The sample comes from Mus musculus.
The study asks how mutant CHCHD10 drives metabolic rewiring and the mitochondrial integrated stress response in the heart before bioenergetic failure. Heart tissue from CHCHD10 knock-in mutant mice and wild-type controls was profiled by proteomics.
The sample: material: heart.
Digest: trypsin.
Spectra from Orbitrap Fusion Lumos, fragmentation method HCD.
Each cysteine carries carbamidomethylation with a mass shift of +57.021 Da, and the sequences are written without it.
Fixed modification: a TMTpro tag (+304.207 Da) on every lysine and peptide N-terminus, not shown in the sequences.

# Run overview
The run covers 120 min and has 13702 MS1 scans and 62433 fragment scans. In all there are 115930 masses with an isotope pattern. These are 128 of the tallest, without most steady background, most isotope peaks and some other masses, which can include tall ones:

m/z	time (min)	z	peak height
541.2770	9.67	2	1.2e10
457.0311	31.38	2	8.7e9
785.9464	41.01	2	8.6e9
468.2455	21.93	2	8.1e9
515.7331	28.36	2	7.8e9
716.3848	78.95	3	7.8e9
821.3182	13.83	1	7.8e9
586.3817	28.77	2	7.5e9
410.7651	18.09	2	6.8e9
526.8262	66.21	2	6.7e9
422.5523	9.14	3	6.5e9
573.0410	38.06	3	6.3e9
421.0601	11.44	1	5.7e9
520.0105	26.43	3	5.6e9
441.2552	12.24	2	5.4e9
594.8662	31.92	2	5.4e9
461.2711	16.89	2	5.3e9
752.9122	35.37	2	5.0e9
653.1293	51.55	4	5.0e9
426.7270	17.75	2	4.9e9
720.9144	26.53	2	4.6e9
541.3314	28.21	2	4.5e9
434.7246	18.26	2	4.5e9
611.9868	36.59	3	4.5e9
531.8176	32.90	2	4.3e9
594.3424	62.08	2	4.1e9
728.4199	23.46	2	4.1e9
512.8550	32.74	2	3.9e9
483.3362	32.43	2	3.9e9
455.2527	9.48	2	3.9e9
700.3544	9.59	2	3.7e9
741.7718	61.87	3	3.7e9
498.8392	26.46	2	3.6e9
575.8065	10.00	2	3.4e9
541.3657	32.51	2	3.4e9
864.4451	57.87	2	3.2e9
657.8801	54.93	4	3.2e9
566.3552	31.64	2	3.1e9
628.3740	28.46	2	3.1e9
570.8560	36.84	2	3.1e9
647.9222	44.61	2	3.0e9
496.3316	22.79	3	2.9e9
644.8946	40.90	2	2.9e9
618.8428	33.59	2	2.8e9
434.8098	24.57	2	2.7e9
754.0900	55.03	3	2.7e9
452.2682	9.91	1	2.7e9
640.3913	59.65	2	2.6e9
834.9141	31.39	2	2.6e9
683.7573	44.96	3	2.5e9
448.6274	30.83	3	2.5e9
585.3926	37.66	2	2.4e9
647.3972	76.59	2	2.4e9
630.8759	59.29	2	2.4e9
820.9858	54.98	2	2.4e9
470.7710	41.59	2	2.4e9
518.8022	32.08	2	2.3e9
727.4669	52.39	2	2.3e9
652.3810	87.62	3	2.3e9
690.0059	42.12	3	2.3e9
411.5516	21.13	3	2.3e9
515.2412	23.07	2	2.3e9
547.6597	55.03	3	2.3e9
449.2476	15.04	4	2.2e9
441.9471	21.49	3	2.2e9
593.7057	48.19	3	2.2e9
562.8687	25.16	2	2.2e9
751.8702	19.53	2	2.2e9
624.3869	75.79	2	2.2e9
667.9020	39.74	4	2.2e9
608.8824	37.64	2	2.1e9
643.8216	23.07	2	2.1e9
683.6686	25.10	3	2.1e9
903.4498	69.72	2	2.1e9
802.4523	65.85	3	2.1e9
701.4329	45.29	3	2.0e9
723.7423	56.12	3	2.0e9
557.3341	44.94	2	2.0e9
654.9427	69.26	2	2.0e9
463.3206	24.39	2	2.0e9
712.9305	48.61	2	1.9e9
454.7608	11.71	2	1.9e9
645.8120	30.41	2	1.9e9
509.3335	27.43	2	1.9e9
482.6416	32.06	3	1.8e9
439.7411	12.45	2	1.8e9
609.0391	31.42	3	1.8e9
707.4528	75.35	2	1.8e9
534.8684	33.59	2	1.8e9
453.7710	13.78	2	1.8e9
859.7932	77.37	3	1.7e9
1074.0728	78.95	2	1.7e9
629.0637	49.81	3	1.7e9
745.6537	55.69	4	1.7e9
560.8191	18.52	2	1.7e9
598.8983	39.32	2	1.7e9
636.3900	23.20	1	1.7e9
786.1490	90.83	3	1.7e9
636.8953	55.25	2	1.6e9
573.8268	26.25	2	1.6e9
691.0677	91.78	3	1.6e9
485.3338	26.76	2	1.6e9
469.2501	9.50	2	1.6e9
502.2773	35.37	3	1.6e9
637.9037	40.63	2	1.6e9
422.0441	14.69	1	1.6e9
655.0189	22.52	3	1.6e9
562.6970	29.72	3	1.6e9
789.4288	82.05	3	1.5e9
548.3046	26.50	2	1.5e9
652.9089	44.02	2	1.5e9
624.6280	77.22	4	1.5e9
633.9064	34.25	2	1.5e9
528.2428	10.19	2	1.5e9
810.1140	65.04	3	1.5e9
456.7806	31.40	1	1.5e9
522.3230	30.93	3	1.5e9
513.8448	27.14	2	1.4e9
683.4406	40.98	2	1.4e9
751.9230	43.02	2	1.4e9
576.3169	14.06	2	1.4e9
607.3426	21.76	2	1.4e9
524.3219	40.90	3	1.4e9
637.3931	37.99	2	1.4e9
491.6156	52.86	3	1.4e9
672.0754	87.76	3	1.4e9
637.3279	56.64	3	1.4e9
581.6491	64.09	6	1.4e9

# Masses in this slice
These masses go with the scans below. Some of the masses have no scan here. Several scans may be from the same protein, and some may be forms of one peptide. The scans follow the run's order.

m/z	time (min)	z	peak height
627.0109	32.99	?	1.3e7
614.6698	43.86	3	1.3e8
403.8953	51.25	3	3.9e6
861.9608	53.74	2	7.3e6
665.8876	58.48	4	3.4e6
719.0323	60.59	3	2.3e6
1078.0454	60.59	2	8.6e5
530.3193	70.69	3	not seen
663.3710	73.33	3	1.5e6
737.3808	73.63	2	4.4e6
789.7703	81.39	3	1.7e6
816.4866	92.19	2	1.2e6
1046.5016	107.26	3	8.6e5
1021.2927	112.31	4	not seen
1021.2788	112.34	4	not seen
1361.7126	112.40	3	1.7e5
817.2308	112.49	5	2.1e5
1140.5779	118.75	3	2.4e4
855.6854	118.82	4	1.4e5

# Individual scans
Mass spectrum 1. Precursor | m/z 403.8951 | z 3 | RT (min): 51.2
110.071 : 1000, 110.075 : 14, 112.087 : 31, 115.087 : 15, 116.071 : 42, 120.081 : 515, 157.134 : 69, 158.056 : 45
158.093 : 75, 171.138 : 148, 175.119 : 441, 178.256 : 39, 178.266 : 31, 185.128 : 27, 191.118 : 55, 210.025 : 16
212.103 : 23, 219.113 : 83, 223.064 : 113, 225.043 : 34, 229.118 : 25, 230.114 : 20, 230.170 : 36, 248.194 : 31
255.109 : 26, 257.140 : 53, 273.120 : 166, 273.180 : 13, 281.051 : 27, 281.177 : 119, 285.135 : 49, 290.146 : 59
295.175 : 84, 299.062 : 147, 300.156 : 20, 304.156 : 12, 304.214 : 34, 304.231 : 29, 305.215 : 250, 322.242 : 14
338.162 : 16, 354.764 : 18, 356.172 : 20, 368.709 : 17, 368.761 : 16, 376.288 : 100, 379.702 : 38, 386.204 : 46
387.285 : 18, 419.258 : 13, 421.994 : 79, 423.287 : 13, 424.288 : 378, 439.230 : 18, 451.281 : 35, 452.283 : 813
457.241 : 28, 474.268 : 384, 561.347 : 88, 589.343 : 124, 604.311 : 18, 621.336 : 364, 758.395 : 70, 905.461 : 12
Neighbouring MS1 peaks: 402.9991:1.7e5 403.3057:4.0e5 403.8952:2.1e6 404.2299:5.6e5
Peak labels: 175.119 [y1 +R], 290.146 [y2 +D], 474.268 [y4 +AI], 621.336 [y5 +F], 758.395 [y6 +H], 379.702 [y6(2+)], 452.283 [b1 +F], 589.343 [b2 +H], 295.175 [b2(2+)], 368.709 [b3(2+) +F], 158.093 [y1-NH3], 273.120 [y2-NH3], 386.204 [y3-NH3], 457.241 [y4-NH3], 604.311 [y5-NH3], 424.288 [a1], 561.347 [a2], 157.134 [internal AI-CO], 185.128 [internal AI], 191.118 [internal FA-CO], 219.113 [internal FA], 229.118 [internal ID], 257.140 [internal HF-CO], 285.135 [internal HF], 300.156 [internal AID], 356.172 [internal HFA], 110.071 [imm H], 112.087 [imm R-NH3], 120.081 [imm F], 305.215 [cleaved tag]
Putative peptide: FHFAIDR
Confidence: secure, 98%

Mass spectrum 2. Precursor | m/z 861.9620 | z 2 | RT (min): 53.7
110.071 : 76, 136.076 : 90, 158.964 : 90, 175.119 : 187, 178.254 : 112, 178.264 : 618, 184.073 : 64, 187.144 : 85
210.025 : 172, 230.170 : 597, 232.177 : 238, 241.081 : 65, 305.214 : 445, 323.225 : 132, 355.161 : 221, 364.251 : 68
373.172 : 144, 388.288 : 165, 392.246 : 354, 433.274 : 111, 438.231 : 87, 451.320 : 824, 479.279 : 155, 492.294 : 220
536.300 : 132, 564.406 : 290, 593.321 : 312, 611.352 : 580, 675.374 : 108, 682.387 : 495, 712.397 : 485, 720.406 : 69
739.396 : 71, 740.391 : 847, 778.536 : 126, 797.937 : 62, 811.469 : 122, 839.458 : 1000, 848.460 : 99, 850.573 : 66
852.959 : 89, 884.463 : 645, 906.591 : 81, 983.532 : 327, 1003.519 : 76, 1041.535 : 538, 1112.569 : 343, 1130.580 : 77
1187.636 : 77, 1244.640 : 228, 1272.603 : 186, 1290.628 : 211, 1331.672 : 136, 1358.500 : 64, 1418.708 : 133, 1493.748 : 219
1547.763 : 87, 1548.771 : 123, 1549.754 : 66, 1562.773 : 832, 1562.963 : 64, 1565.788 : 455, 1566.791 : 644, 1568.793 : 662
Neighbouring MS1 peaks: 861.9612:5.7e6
Peak labels: 175.119 [y1 +R], 492.294 [y4 +AVF], 720.406 [y6 +VE], 848.460 [y7 +Q], 1290.628 [y11], 433.274 [b1 +Q], 675.374 [b3 +NQ], 1003.519 [b6 +AEQ], 1548.771 [b11], 852.959 [parent-H2O(2+)], 305.214 [cleaved tag]
Putative peptide: QNQAEQVEAVFR
Confidence: favoured, 65%

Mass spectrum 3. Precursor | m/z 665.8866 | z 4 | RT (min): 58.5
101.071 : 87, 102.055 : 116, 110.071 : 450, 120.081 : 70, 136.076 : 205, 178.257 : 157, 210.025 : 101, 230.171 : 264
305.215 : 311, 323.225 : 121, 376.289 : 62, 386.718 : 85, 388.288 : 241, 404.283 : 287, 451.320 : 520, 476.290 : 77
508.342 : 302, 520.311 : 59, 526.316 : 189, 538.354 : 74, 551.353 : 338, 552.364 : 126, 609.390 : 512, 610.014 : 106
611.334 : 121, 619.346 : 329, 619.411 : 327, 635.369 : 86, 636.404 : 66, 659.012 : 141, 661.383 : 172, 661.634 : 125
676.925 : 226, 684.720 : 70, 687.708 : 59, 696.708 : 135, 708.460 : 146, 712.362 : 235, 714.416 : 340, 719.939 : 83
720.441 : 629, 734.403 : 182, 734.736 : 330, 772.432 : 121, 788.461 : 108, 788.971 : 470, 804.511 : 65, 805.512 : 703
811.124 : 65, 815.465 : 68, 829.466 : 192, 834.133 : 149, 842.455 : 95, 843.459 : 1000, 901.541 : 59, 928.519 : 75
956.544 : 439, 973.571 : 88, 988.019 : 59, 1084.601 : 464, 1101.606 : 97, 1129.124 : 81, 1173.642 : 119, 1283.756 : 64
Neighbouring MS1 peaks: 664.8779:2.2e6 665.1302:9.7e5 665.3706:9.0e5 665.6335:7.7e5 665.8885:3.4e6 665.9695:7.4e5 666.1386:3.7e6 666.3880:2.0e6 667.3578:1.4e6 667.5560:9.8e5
Peak labels: 451.320 [y1 +K], 552.364 [y2 +T], 609.390 [y3 +G], 708.460 [y4 +V], 805.512 [y5 +P], 619.411 [y6(2+) +K], 676.925 [y7(2+) +D], 720.441 [y8(2+) +S], 788.971 [y9(2+) +H], 526.316 [y9(3+)], 1129.124 [y14(2+)], 404.283 [b1 +V], 551.353 [b2 +F], 714.416 [b3 +Y], 843.459 [b4 +E], 956.544 [b5 +L], 1084.601 [b6 +Q], 611.334 [b7(2+) +H], 712.362 [b9(2+) +SD], 928.519 [b10(2+) +K], 619.346 [b10(3+)], 684.720 [b12(3+) +PV], 376.289 [a1], 815.465 [a4], 661.383 [parent-H2O(4+)], 661.634 [parent-NH3(4+)], 635.369 [internal SDK], 772.432 [internal HSDK], 101.071 [imm Q], 102.055 [imm E], 110.071 [imm H], 120.081 [imm F], 136.076 [imm Y], 305.215 [cleaved tag]
Putative peptide: VFYELQHSDKPVGTK
Confidence: secure, 99%

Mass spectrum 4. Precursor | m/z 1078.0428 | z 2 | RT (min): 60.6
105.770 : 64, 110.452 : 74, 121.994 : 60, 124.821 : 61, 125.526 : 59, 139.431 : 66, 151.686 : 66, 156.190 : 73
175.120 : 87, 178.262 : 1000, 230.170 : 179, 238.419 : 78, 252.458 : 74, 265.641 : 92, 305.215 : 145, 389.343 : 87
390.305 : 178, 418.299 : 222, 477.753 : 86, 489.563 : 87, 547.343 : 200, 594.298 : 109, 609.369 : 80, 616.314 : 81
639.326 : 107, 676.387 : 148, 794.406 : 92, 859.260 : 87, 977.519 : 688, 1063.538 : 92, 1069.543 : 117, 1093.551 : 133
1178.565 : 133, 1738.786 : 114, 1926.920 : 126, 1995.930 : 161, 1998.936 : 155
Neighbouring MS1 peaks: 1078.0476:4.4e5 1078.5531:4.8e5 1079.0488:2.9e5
Peak labels: 175.120 [y1 +R], 594.298 [y5], 977.519 [y9], 418.299 [b1 +L], 547.343 [b2 +E], 676.387 [b3 +E], 1063.538 [b6 +QCV], 1178.565 [b7 +D], 390.305 [a1], 1069.543 [parent-NH3(2+)], 305.215 [cleaved tag]
Putative peptide: LEEQCVDALQAQGFSR
Confidence: probable, 90%

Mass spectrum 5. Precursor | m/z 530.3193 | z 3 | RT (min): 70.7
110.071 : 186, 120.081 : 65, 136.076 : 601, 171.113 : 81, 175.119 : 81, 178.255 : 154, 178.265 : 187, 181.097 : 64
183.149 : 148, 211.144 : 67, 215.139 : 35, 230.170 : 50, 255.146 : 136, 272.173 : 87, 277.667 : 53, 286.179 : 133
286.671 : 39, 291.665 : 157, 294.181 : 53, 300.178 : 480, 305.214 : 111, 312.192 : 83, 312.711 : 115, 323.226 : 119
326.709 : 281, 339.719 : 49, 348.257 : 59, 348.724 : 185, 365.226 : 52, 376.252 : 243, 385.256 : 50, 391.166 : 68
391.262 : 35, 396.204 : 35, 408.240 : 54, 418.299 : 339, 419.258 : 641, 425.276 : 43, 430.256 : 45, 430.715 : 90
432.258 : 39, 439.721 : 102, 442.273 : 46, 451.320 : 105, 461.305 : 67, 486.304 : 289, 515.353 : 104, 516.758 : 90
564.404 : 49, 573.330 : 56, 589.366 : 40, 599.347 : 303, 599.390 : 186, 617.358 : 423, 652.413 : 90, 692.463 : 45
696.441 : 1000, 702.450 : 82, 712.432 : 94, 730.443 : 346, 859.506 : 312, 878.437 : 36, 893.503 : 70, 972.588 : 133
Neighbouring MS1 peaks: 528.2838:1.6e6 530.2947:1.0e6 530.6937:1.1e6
Peak labels: 175.119 [y1 +R], 272.173 [y2 +P], 385.256 [y3 +L], 486.304 [y4 +T], 599.390 [y5 +L], 696.441 [y6 +P], 348.724 [y6(2+)], 859.506 [y7 +Y], 430.256 [y7(2+)], 972.588 [y8 +I], 419.258 [b1 +N], 617.358 [b3 +PT], 730.443 [b4 +I], 893.503 [b5 +Y], 255.146 [y2-NH3], 339.719 [y6-H2O(2+)], 599.347 [b3-H2O], 712.432 [b4-H2O], 391.262 [a1], 589.366 [a3], 702.450 [a4], 183.149 [internal PL-CO], 211.144 [internal PL], 215.139 [internal TI], 294.181 [internal PTI-H2O], 312.192 [internal PTI], 425.276 [internal PLTL], 136.076 [imm Y], 305.214 [cleaved tag]
Putative peptide: NPTIYPLTLPR
Confidence: secure, 99%

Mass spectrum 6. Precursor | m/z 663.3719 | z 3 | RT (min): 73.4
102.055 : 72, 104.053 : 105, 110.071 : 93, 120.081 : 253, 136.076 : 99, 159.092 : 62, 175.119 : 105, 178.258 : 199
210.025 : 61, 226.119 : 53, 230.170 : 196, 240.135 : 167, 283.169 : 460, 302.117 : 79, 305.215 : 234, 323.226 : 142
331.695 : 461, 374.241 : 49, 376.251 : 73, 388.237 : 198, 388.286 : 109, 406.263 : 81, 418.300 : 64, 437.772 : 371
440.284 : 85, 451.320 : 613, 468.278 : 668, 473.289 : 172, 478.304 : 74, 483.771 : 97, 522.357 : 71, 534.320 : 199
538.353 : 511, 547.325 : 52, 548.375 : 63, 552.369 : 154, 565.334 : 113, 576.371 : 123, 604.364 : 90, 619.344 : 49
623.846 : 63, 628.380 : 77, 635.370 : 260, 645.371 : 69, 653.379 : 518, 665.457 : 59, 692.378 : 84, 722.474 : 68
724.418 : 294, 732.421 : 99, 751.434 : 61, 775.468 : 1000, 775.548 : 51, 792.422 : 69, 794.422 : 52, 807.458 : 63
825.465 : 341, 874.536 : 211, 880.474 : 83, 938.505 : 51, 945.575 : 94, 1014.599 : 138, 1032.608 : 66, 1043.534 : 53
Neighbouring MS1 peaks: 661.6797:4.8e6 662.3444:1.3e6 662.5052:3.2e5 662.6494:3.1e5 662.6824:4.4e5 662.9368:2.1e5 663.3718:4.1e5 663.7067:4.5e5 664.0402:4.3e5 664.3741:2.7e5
Peak labels: 451.320 [y1 +K], 538.353 [y2 +S], 653.379 [y3 +D], 724.418 [y4 +A], 825.465 [y5 +T], 1043.534 [y7 +SM], 468.278 [b1 +Y], 565.334 [b2 +P], 775.468 [b4 +PI], 874.536 [b5 +V], 945.575 [b6 +A], 1032.608 [b7 +S], 635.370 [y3-H2O], 807.458 [y5-H2O], 547.325 [b2-H2O], 1014.599 [b7-H2O], 440.284 [a1], 478.304 [internal PPIVA], 104.053 [imm M], 136.076 [imm Y], 305.215 [cleaved tag]
Putative peptide: YPPIVASMTADSK
Confidence: secure, 99%

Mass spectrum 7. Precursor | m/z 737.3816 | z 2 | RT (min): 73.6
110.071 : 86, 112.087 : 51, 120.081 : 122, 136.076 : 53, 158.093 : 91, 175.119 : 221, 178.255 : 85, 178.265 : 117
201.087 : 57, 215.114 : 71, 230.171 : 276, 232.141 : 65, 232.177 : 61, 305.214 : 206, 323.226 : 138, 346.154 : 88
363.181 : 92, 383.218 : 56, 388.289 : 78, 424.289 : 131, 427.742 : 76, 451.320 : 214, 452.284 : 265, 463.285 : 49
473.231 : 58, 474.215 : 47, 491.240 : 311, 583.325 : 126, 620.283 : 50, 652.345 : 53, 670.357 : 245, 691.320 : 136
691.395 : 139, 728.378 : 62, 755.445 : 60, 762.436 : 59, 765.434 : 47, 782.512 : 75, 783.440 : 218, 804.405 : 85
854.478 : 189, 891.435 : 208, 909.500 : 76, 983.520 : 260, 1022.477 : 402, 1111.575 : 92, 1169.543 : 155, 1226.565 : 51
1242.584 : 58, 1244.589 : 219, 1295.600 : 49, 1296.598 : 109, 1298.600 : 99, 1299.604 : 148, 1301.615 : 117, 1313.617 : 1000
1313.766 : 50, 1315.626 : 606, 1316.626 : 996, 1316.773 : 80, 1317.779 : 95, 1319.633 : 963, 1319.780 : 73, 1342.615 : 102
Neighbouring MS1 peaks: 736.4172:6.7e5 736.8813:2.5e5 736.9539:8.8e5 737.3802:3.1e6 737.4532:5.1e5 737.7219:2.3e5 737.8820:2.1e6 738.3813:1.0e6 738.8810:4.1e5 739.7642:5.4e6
Peak labels: 175.119 [y1 +R], 232.141 [y2 +G], 363.181 [y3 +M], 491.240 [y4 +Q], 620.283 [y5 +E], 691.320 [y6 +A], 804.405 [y7 +I], 891.435 [y8 +S], 1022.477 [y9 +M], 452.284 [b1 +F], 583.325 [b2 +M], 670.357 [b3 +S], 783.440 [b4 +I], 854.478 [b5 +A], 983.520 [b6 +E], 1111.575 [b7 +Q], 158.093 [y1-NH3], 215.114 [y2-NH3], 346.154 [y3-NH3], 473.231 [y4-H2O], 474.215 [y4-NH3], 652.345 [b3-H2O], 765.434 [b4-H2O], 424.289 [a1], 755.445 [a4], 728.378 [parent-H2O(2+)], 112.087 [imm R-NH3], 120.081 [imm F], 305.214 [cleaved tag]
Putative peptide: FMSIAEQMGR
Confidence: secure, 99%
Another precursor seems to contribute: GTLDAFLK, 2+, precursor 736.95. Ions: 451.320 [y1], 463.285 [b2], 691.395 [b4], 762.436 [b5], 782.512 [y4], 909.500 [b6]

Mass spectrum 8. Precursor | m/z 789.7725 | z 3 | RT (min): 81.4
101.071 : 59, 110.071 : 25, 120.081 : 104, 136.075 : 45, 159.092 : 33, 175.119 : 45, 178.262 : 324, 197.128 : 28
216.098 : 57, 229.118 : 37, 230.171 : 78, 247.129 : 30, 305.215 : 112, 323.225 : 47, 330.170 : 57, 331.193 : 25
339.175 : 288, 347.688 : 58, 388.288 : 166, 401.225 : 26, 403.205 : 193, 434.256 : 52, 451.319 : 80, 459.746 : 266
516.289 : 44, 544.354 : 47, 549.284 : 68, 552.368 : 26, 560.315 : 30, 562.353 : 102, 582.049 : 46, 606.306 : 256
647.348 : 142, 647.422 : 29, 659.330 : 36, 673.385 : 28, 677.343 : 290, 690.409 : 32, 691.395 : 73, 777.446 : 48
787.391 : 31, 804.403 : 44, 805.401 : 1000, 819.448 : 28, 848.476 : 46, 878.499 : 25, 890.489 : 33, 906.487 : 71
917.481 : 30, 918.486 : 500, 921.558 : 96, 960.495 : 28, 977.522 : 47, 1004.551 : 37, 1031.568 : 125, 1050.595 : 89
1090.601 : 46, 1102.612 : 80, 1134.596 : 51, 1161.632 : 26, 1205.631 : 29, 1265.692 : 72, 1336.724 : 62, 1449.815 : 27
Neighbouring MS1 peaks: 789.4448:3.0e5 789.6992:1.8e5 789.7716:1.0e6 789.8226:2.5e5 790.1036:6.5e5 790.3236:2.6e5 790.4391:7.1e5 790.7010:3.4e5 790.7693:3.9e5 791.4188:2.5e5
Peak labels: 247.129 [y2 +DL], 921.558 [y5 +KEL], 1050.595 [y6 +E], 1265.692 [y8 +SQ], 1336.724 [y9 +A], 1449.815 [y10 +L], 434.256 [b1 +E], 549.284 [b2 +D], 606.306 [b3 +G], 677.343 [b4 +A], 805.401 [b5 +Q], 918.486 [b6 +L], 1031.568 [b7 +L], 1102.612 [b8 +A], 1004.551 [b13(2+)], 229.118 [y2-H2O], 1161.632 [y7-NH3], 659.330 [b4-H2O], 787.391 [b5-H2O], 890.489 [a6], 216.098 [internal SQ], 562.353 [internal EK], 673.385 [internal EKE-H2O], 690.409 [internal QEK], 691.395 [internal EKE], 777.446 [internal SQEK], 819.448 [internal QEKE], 101.071 [imm Q], 305.215 [cleaved tag]
Putative peptide: EDGAQLLASQEKELDL
Confidence: secure, 99%

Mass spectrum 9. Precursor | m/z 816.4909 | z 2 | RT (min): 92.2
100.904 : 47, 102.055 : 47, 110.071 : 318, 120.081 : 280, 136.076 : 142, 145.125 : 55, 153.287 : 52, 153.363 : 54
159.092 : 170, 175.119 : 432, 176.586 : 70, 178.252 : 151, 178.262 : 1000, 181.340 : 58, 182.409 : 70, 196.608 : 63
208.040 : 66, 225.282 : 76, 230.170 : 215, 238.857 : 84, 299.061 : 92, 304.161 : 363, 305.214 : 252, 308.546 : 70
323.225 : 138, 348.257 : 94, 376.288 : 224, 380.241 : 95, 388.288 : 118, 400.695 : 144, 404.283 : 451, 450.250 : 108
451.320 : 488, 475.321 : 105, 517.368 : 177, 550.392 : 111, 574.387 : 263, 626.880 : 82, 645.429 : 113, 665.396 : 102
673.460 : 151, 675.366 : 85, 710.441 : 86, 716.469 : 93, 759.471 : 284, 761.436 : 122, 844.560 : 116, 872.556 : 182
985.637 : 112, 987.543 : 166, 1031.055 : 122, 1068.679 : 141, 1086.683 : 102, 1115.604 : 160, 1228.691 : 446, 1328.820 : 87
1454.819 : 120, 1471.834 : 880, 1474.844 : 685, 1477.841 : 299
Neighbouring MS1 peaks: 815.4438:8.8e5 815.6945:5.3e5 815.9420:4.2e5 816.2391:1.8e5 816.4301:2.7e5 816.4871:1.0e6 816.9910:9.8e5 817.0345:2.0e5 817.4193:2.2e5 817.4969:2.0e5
Peak labels: 175.119 [y1 +R], 304.161 [y2 +E], 987.543 [y8], 1115.604 [y9 +Q], 1228.691 [y10 +L], 404.283 [b1 +V], 517.368 [b2 +L], 645.429 [b3 +Q], 759.471 [b4 +N], 872.556 [b5 +L], 985.637 [b6 +L], 1086.683 [b7 +T], 1328.820 [b9 +IE], 1068.679 [b7-H2O], 376.288 [a1], 844.560 [a5], 102.055 [imm E], 305.214 [cleaved tag]
Putative peptide: VLQNLLTIEER
Confidence: secure, 99%

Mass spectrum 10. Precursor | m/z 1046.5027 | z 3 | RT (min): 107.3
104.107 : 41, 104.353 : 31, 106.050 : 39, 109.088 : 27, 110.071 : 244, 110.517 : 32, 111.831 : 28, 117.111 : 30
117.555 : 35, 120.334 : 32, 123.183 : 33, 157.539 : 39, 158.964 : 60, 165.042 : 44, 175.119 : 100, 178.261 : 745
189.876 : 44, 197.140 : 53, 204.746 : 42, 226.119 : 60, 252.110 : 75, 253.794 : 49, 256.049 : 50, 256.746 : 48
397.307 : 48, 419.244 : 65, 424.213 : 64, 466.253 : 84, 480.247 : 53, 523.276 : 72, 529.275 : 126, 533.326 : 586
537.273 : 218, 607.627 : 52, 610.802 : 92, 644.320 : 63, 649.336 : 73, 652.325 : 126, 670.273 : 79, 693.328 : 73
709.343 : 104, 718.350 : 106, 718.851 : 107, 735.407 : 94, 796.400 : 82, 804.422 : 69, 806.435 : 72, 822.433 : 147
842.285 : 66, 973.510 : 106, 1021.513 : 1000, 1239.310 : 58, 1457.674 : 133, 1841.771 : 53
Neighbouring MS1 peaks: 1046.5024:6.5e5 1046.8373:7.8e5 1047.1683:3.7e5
Peak labels: none made
Putative peptide: unassigned
Several fragments fit a peptide of similar m/z: LDWSHNFTNM(+15.99)LGYTDPQFTELMR, 3+, precursor 1046.17. Ions: 175.119 [y1], 419.244 [y3], 533.326 [b2], 649.336 [y5], 796.400 [y6], 806.435 [b4], 1021.513 [y8], 1457.674 [y12]

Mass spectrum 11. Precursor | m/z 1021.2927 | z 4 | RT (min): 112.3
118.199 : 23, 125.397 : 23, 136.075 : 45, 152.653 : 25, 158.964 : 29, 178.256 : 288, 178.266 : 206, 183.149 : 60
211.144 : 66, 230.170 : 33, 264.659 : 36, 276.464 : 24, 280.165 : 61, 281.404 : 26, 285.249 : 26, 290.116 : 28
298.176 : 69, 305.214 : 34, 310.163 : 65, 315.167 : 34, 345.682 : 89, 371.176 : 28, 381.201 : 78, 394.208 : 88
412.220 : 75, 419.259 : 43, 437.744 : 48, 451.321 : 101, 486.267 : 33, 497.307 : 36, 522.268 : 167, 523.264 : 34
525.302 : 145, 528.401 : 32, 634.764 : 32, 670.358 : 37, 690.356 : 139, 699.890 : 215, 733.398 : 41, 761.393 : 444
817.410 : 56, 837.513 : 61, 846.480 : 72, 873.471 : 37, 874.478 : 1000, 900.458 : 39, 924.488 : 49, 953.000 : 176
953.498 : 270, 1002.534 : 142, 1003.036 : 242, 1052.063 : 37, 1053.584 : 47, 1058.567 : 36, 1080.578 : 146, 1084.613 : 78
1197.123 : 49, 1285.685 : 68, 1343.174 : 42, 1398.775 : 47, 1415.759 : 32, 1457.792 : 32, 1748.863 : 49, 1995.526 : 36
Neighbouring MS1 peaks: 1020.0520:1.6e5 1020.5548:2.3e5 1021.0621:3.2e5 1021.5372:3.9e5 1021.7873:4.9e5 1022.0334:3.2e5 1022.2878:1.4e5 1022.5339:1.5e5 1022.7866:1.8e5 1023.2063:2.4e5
Peak labels: 451.321 [y1 +K], 837.513 [y4 +RTE], 419.259 [y4(2+)], 1053.584 [y6 +TD], 1457.792 [y9 +QLY], 924.488 [y13(2+)], 953.000 [y14(2+) +G], 1002.534 [y15(2+) +V], 1052.063 [y16(2+) +V], 1080.578 [y17(2+) +G], 522.268 [b2 +GC], 690.356 [b4 +PA], 761.393 [b5 +A], 874.478 [b6 +L], 1084.613 [b8 +PL], 1285.685 [b10 +SN], 1398.775 [b11 +L], 733.398 [a5], 846.480 [a6], 183.149 [internal LP-CO], 211.144 [internal LP], 280.165 [internal PLS-H2O], 290.116 [internal TMG], 298.176 [internal PLS], 315.167 [internal LSN], 412.220 [internal PLSN], 525.302 [internal PLSNL], 136.075 [imm Y], 305.214 [cleaved tag], 953.498 [y14(2+) iso1], 1003.036 [y15(2+) iso1]
Putative peptide: GCPAALPLSNLYETMGVVGSTTTQLYTDRTEK
Confidence: probable, 90%

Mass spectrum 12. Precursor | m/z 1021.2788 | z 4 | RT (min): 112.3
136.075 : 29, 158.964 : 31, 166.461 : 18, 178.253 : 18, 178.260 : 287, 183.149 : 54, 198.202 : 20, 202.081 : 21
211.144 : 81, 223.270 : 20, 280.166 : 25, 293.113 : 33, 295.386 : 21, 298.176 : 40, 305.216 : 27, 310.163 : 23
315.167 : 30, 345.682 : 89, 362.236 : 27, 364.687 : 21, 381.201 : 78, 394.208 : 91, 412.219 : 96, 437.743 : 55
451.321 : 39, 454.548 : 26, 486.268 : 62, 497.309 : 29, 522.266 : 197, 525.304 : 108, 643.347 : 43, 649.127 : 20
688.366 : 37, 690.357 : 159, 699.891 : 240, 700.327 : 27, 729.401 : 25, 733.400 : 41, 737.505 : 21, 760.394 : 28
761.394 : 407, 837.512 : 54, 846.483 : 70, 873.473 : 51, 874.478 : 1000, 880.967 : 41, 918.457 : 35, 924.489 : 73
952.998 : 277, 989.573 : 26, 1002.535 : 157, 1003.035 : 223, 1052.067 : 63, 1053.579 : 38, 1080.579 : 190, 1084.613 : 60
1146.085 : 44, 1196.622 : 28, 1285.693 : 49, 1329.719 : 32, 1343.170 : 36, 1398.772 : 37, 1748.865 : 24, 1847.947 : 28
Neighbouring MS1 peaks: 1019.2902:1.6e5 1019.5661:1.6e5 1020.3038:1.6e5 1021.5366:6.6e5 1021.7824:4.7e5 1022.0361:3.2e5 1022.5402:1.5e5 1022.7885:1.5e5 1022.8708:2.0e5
The same precursor as scan 11 and at about the same time. The peaks in common include scan 11's y1, y4, y6, y13(2+), y14(2+), y15(2+), y16(2+) and y17(2+).
Peak labels: 451.321 [y1 +K], 837.512 [y4 +RTE], 1053.579 [y6 +TD], 729.401 [y9(2+) +QLY], 880.967 [y12(2+) +TTT], 924.489 [y13(2+) +S], 952.998 [y14(2+) +G], 1002.535 [y15(2+) +V], 1052.067 [y16(2+) +V], 1080.579 [y17(2+) +G], 1196.622 [y19(2+) +TM], 362.236 [b1 +G], 522.266 [b2 +C], 690.357 [b4 +PA], 761.394 [b5 +A], 874.478 [b6 +L], 1084.613 [b8 +PL], 1285.693 [b10 +SN], 1398.772 [b11 +L], 733.400 [a5], 846.483 [a6], 183.149 [internal LP-CO], 202.081 [internal SN], 211.144 [internal LP], 280.166 [internal PLS-H2O], 293.113 [internal YE], 298.176 [internal PLS], 315.167 [internal LSN], 412.219 [internal PLSN], 525.304 [internal PLSNL], 688.366 [internal PLSNLY], 136.075 [imm Y], 305.216 [cleaved tag], 1003.035 [y15(2+) iso1]
Putative peptide: GCPAALPLSNLYETMGVVGSTTTQLYTDRTEK
Confidence: probable, 90%

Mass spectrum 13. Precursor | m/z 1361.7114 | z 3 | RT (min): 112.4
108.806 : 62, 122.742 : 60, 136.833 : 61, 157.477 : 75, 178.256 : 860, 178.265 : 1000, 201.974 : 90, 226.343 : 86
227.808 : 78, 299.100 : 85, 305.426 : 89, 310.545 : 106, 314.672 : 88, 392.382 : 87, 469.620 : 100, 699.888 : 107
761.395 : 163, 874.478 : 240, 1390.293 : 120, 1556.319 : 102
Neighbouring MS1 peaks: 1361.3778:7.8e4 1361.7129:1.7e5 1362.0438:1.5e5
Peak labels: 1556.319 [y25(2+)], 761.395 [b5], 874.478 [b6 +L]
Putative peptide: GCPAALPLSNLYETMGVVGSTTTQLYTDRTEK via the M+1 peak
Confidence: uncertain, 60%

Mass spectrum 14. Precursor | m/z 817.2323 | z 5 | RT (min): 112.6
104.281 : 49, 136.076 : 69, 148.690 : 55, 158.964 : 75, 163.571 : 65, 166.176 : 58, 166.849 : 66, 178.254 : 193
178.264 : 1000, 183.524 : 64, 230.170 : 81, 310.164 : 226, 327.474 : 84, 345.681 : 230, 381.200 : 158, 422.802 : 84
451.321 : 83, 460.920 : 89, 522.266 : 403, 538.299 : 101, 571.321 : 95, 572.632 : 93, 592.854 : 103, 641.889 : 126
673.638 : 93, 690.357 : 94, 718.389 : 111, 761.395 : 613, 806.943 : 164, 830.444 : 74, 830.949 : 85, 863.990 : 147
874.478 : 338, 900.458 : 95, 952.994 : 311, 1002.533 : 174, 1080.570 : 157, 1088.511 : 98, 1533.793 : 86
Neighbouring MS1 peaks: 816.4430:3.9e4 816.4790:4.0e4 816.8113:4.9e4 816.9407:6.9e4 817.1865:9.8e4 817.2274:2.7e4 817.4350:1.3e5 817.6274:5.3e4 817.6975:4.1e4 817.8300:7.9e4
Same neutral mass as scan 11, in a different charge state and at about the same time. Recurring here: scan 11's b2, b4, b5, b6, y1, y14(2+), y15(2+) and y17(2+).
Peak labels: 451.321 [y1 +K], 830.444 [y11(2+)], 952.994 [y14(2+) +GST], 1002.533 [y15(2+) +V], 1080.570 [y17(2+) +GV], 522.266 [b2 +GC], 690.357 [b4 +PA], 761.395 [b5 +A], 874.478 [b6 +L], 136.076 [imm Y], 830.949 [y11(2+) iso1]
Putative peptide: GCPAALPLSNLYETMGVVGSTTTQLYTDRTEK
Confidence: probable, 90%

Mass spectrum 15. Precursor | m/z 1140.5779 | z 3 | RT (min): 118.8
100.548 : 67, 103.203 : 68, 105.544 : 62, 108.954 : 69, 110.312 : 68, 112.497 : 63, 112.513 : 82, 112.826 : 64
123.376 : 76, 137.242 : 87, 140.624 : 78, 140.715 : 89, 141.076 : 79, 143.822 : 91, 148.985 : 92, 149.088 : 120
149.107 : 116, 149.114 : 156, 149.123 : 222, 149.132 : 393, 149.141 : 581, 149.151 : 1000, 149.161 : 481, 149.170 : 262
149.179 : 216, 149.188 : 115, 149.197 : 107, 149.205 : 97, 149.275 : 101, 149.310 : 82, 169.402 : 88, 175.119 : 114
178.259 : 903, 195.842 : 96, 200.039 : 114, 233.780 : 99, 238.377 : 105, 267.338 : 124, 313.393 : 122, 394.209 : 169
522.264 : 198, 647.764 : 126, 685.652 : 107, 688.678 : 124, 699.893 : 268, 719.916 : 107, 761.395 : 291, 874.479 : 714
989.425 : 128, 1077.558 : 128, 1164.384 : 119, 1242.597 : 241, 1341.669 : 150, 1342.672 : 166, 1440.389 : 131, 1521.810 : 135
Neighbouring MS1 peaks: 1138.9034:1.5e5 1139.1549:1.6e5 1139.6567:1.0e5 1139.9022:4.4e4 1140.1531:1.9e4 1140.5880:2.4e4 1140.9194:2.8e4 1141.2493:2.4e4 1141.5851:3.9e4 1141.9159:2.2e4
Relative to scan 12, this peptide measures about 662.37 Da lighter. Shared peaks include scan 12's b2, b5 and b6.
Peak labels: 175.119 [y1 +R], 1242.597 [y11], 1341.669 [y12 +V], 522.264 [b2 +GC], 761.395 [b5 +PAA], 874.479 [b6 +L], 1342.672 [y12 iso1]
Putative peptide: GCPAALPLSNLYETMGVVGSTTTQLYTDR
Confidence: uncertain, 60%

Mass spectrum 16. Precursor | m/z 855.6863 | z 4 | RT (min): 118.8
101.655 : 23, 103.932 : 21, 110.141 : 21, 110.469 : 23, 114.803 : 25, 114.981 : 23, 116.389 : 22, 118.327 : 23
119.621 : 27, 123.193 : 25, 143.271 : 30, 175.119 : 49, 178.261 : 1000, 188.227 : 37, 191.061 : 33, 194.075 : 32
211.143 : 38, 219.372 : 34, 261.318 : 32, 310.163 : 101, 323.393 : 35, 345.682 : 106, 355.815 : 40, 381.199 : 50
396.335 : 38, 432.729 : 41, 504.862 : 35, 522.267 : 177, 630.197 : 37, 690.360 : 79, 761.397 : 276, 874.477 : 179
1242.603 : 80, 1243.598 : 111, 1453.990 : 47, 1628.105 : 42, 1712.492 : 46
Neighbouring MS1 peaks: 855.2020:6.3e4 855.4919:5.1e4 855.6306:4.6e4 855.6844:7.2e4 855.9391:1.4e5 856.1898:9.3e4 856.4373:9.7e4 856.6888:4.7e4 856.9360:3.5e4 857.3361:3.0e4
Against scan 12, this peptide measures about 662.37 Da lighter. Recurring here: that scan's b2, b4, b5 and b6.
Peak labels: 175.119 [y1 +R], 1242.603 [y11], 522.267 [b2 +GC], 690.360 [b4 +PA], 761.397 [b5 +A], 874.477 [b6 +L], 1243.598 [y11 iso1]
Putative peptide: GCPAALPLSNLYETMGVVGSTTTQLYTDR
Confidence: uncertain, 60%

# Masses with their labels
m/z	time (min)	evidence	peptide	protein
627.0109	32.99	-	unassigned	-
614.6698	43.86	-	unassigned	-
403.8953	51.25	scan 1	FHFAIDR	Oplah
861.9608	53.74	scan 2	QNQAEQVEAVFR (uncertain)	Mrps30, if the peptide is right
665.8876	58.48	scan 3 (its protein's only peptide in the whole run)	VFYELQHSDKPVGTK	Usp7 (rests on one peptide)
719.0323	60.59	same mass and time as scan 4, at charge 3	LEEQCVDALQAQGFSR	Oplah
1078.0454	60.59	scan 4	LEEQCVDALQAQGFSR	Oplah
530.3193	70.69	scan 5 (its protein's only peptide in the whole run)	NPTIYPLTLPR	Ig-like domain-containing protein (Q9DCD9) (rests on one peptide)
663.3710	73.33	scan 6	YPPIVASMTADSK	Mrps30
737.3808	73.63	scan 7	FMSIAEQMGR	Oplah
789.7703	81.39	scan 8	EDGAQLLASQEKELDL	Mrps30
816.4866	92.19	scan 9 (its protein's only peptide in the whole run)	VLQNLLTIEER	Ccnd2 (rests on one peptide)
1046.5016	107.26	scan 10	unassigned	-
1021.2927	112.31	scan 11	GCPAALPLSNLYETMGVVGSTTTQLYTDRTEK	Tgfbi
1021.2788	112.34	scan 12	GCPAALPLSNLYETMGVVGSTTTQLYTDRTEK	Tgfbi
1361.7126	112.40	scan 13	GCPAALPLSNLYETMGVVGSTTTQLYTDRTEK via the M+1 peak (uncertain)	Tgfbi, if the peptide is right
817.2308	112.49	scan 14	GCPAALPLSNLYETMGVVGSTTTQLYTDRTEK	Tgfbi
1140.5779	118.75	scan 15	GCPAALPLSNLYETMGVVGSTTTQLYTDR (uncertain)	Tgfbi, if the peptide is right
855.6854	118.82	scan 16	GCPAALPLSNLYETMGVVGSTTTQLYTDR (uncertain)	Tgfbi, if the peptide is right

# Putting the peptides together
- Scans 1, 4 and 7: 3 peptides of 5-oxoprolinase (Oplah, Q8K010). These scans cover residues 8-14, 554-569 and 745-754 of its 1288 residues.
- Scans 6 and 8: 2 peptides of Large ribosomal subunit protein mL65 (Mrps30, Q9D0G0). These scans cover residues 44-56 and 425-440 of its 442 residues. Scan 2 may belong here too.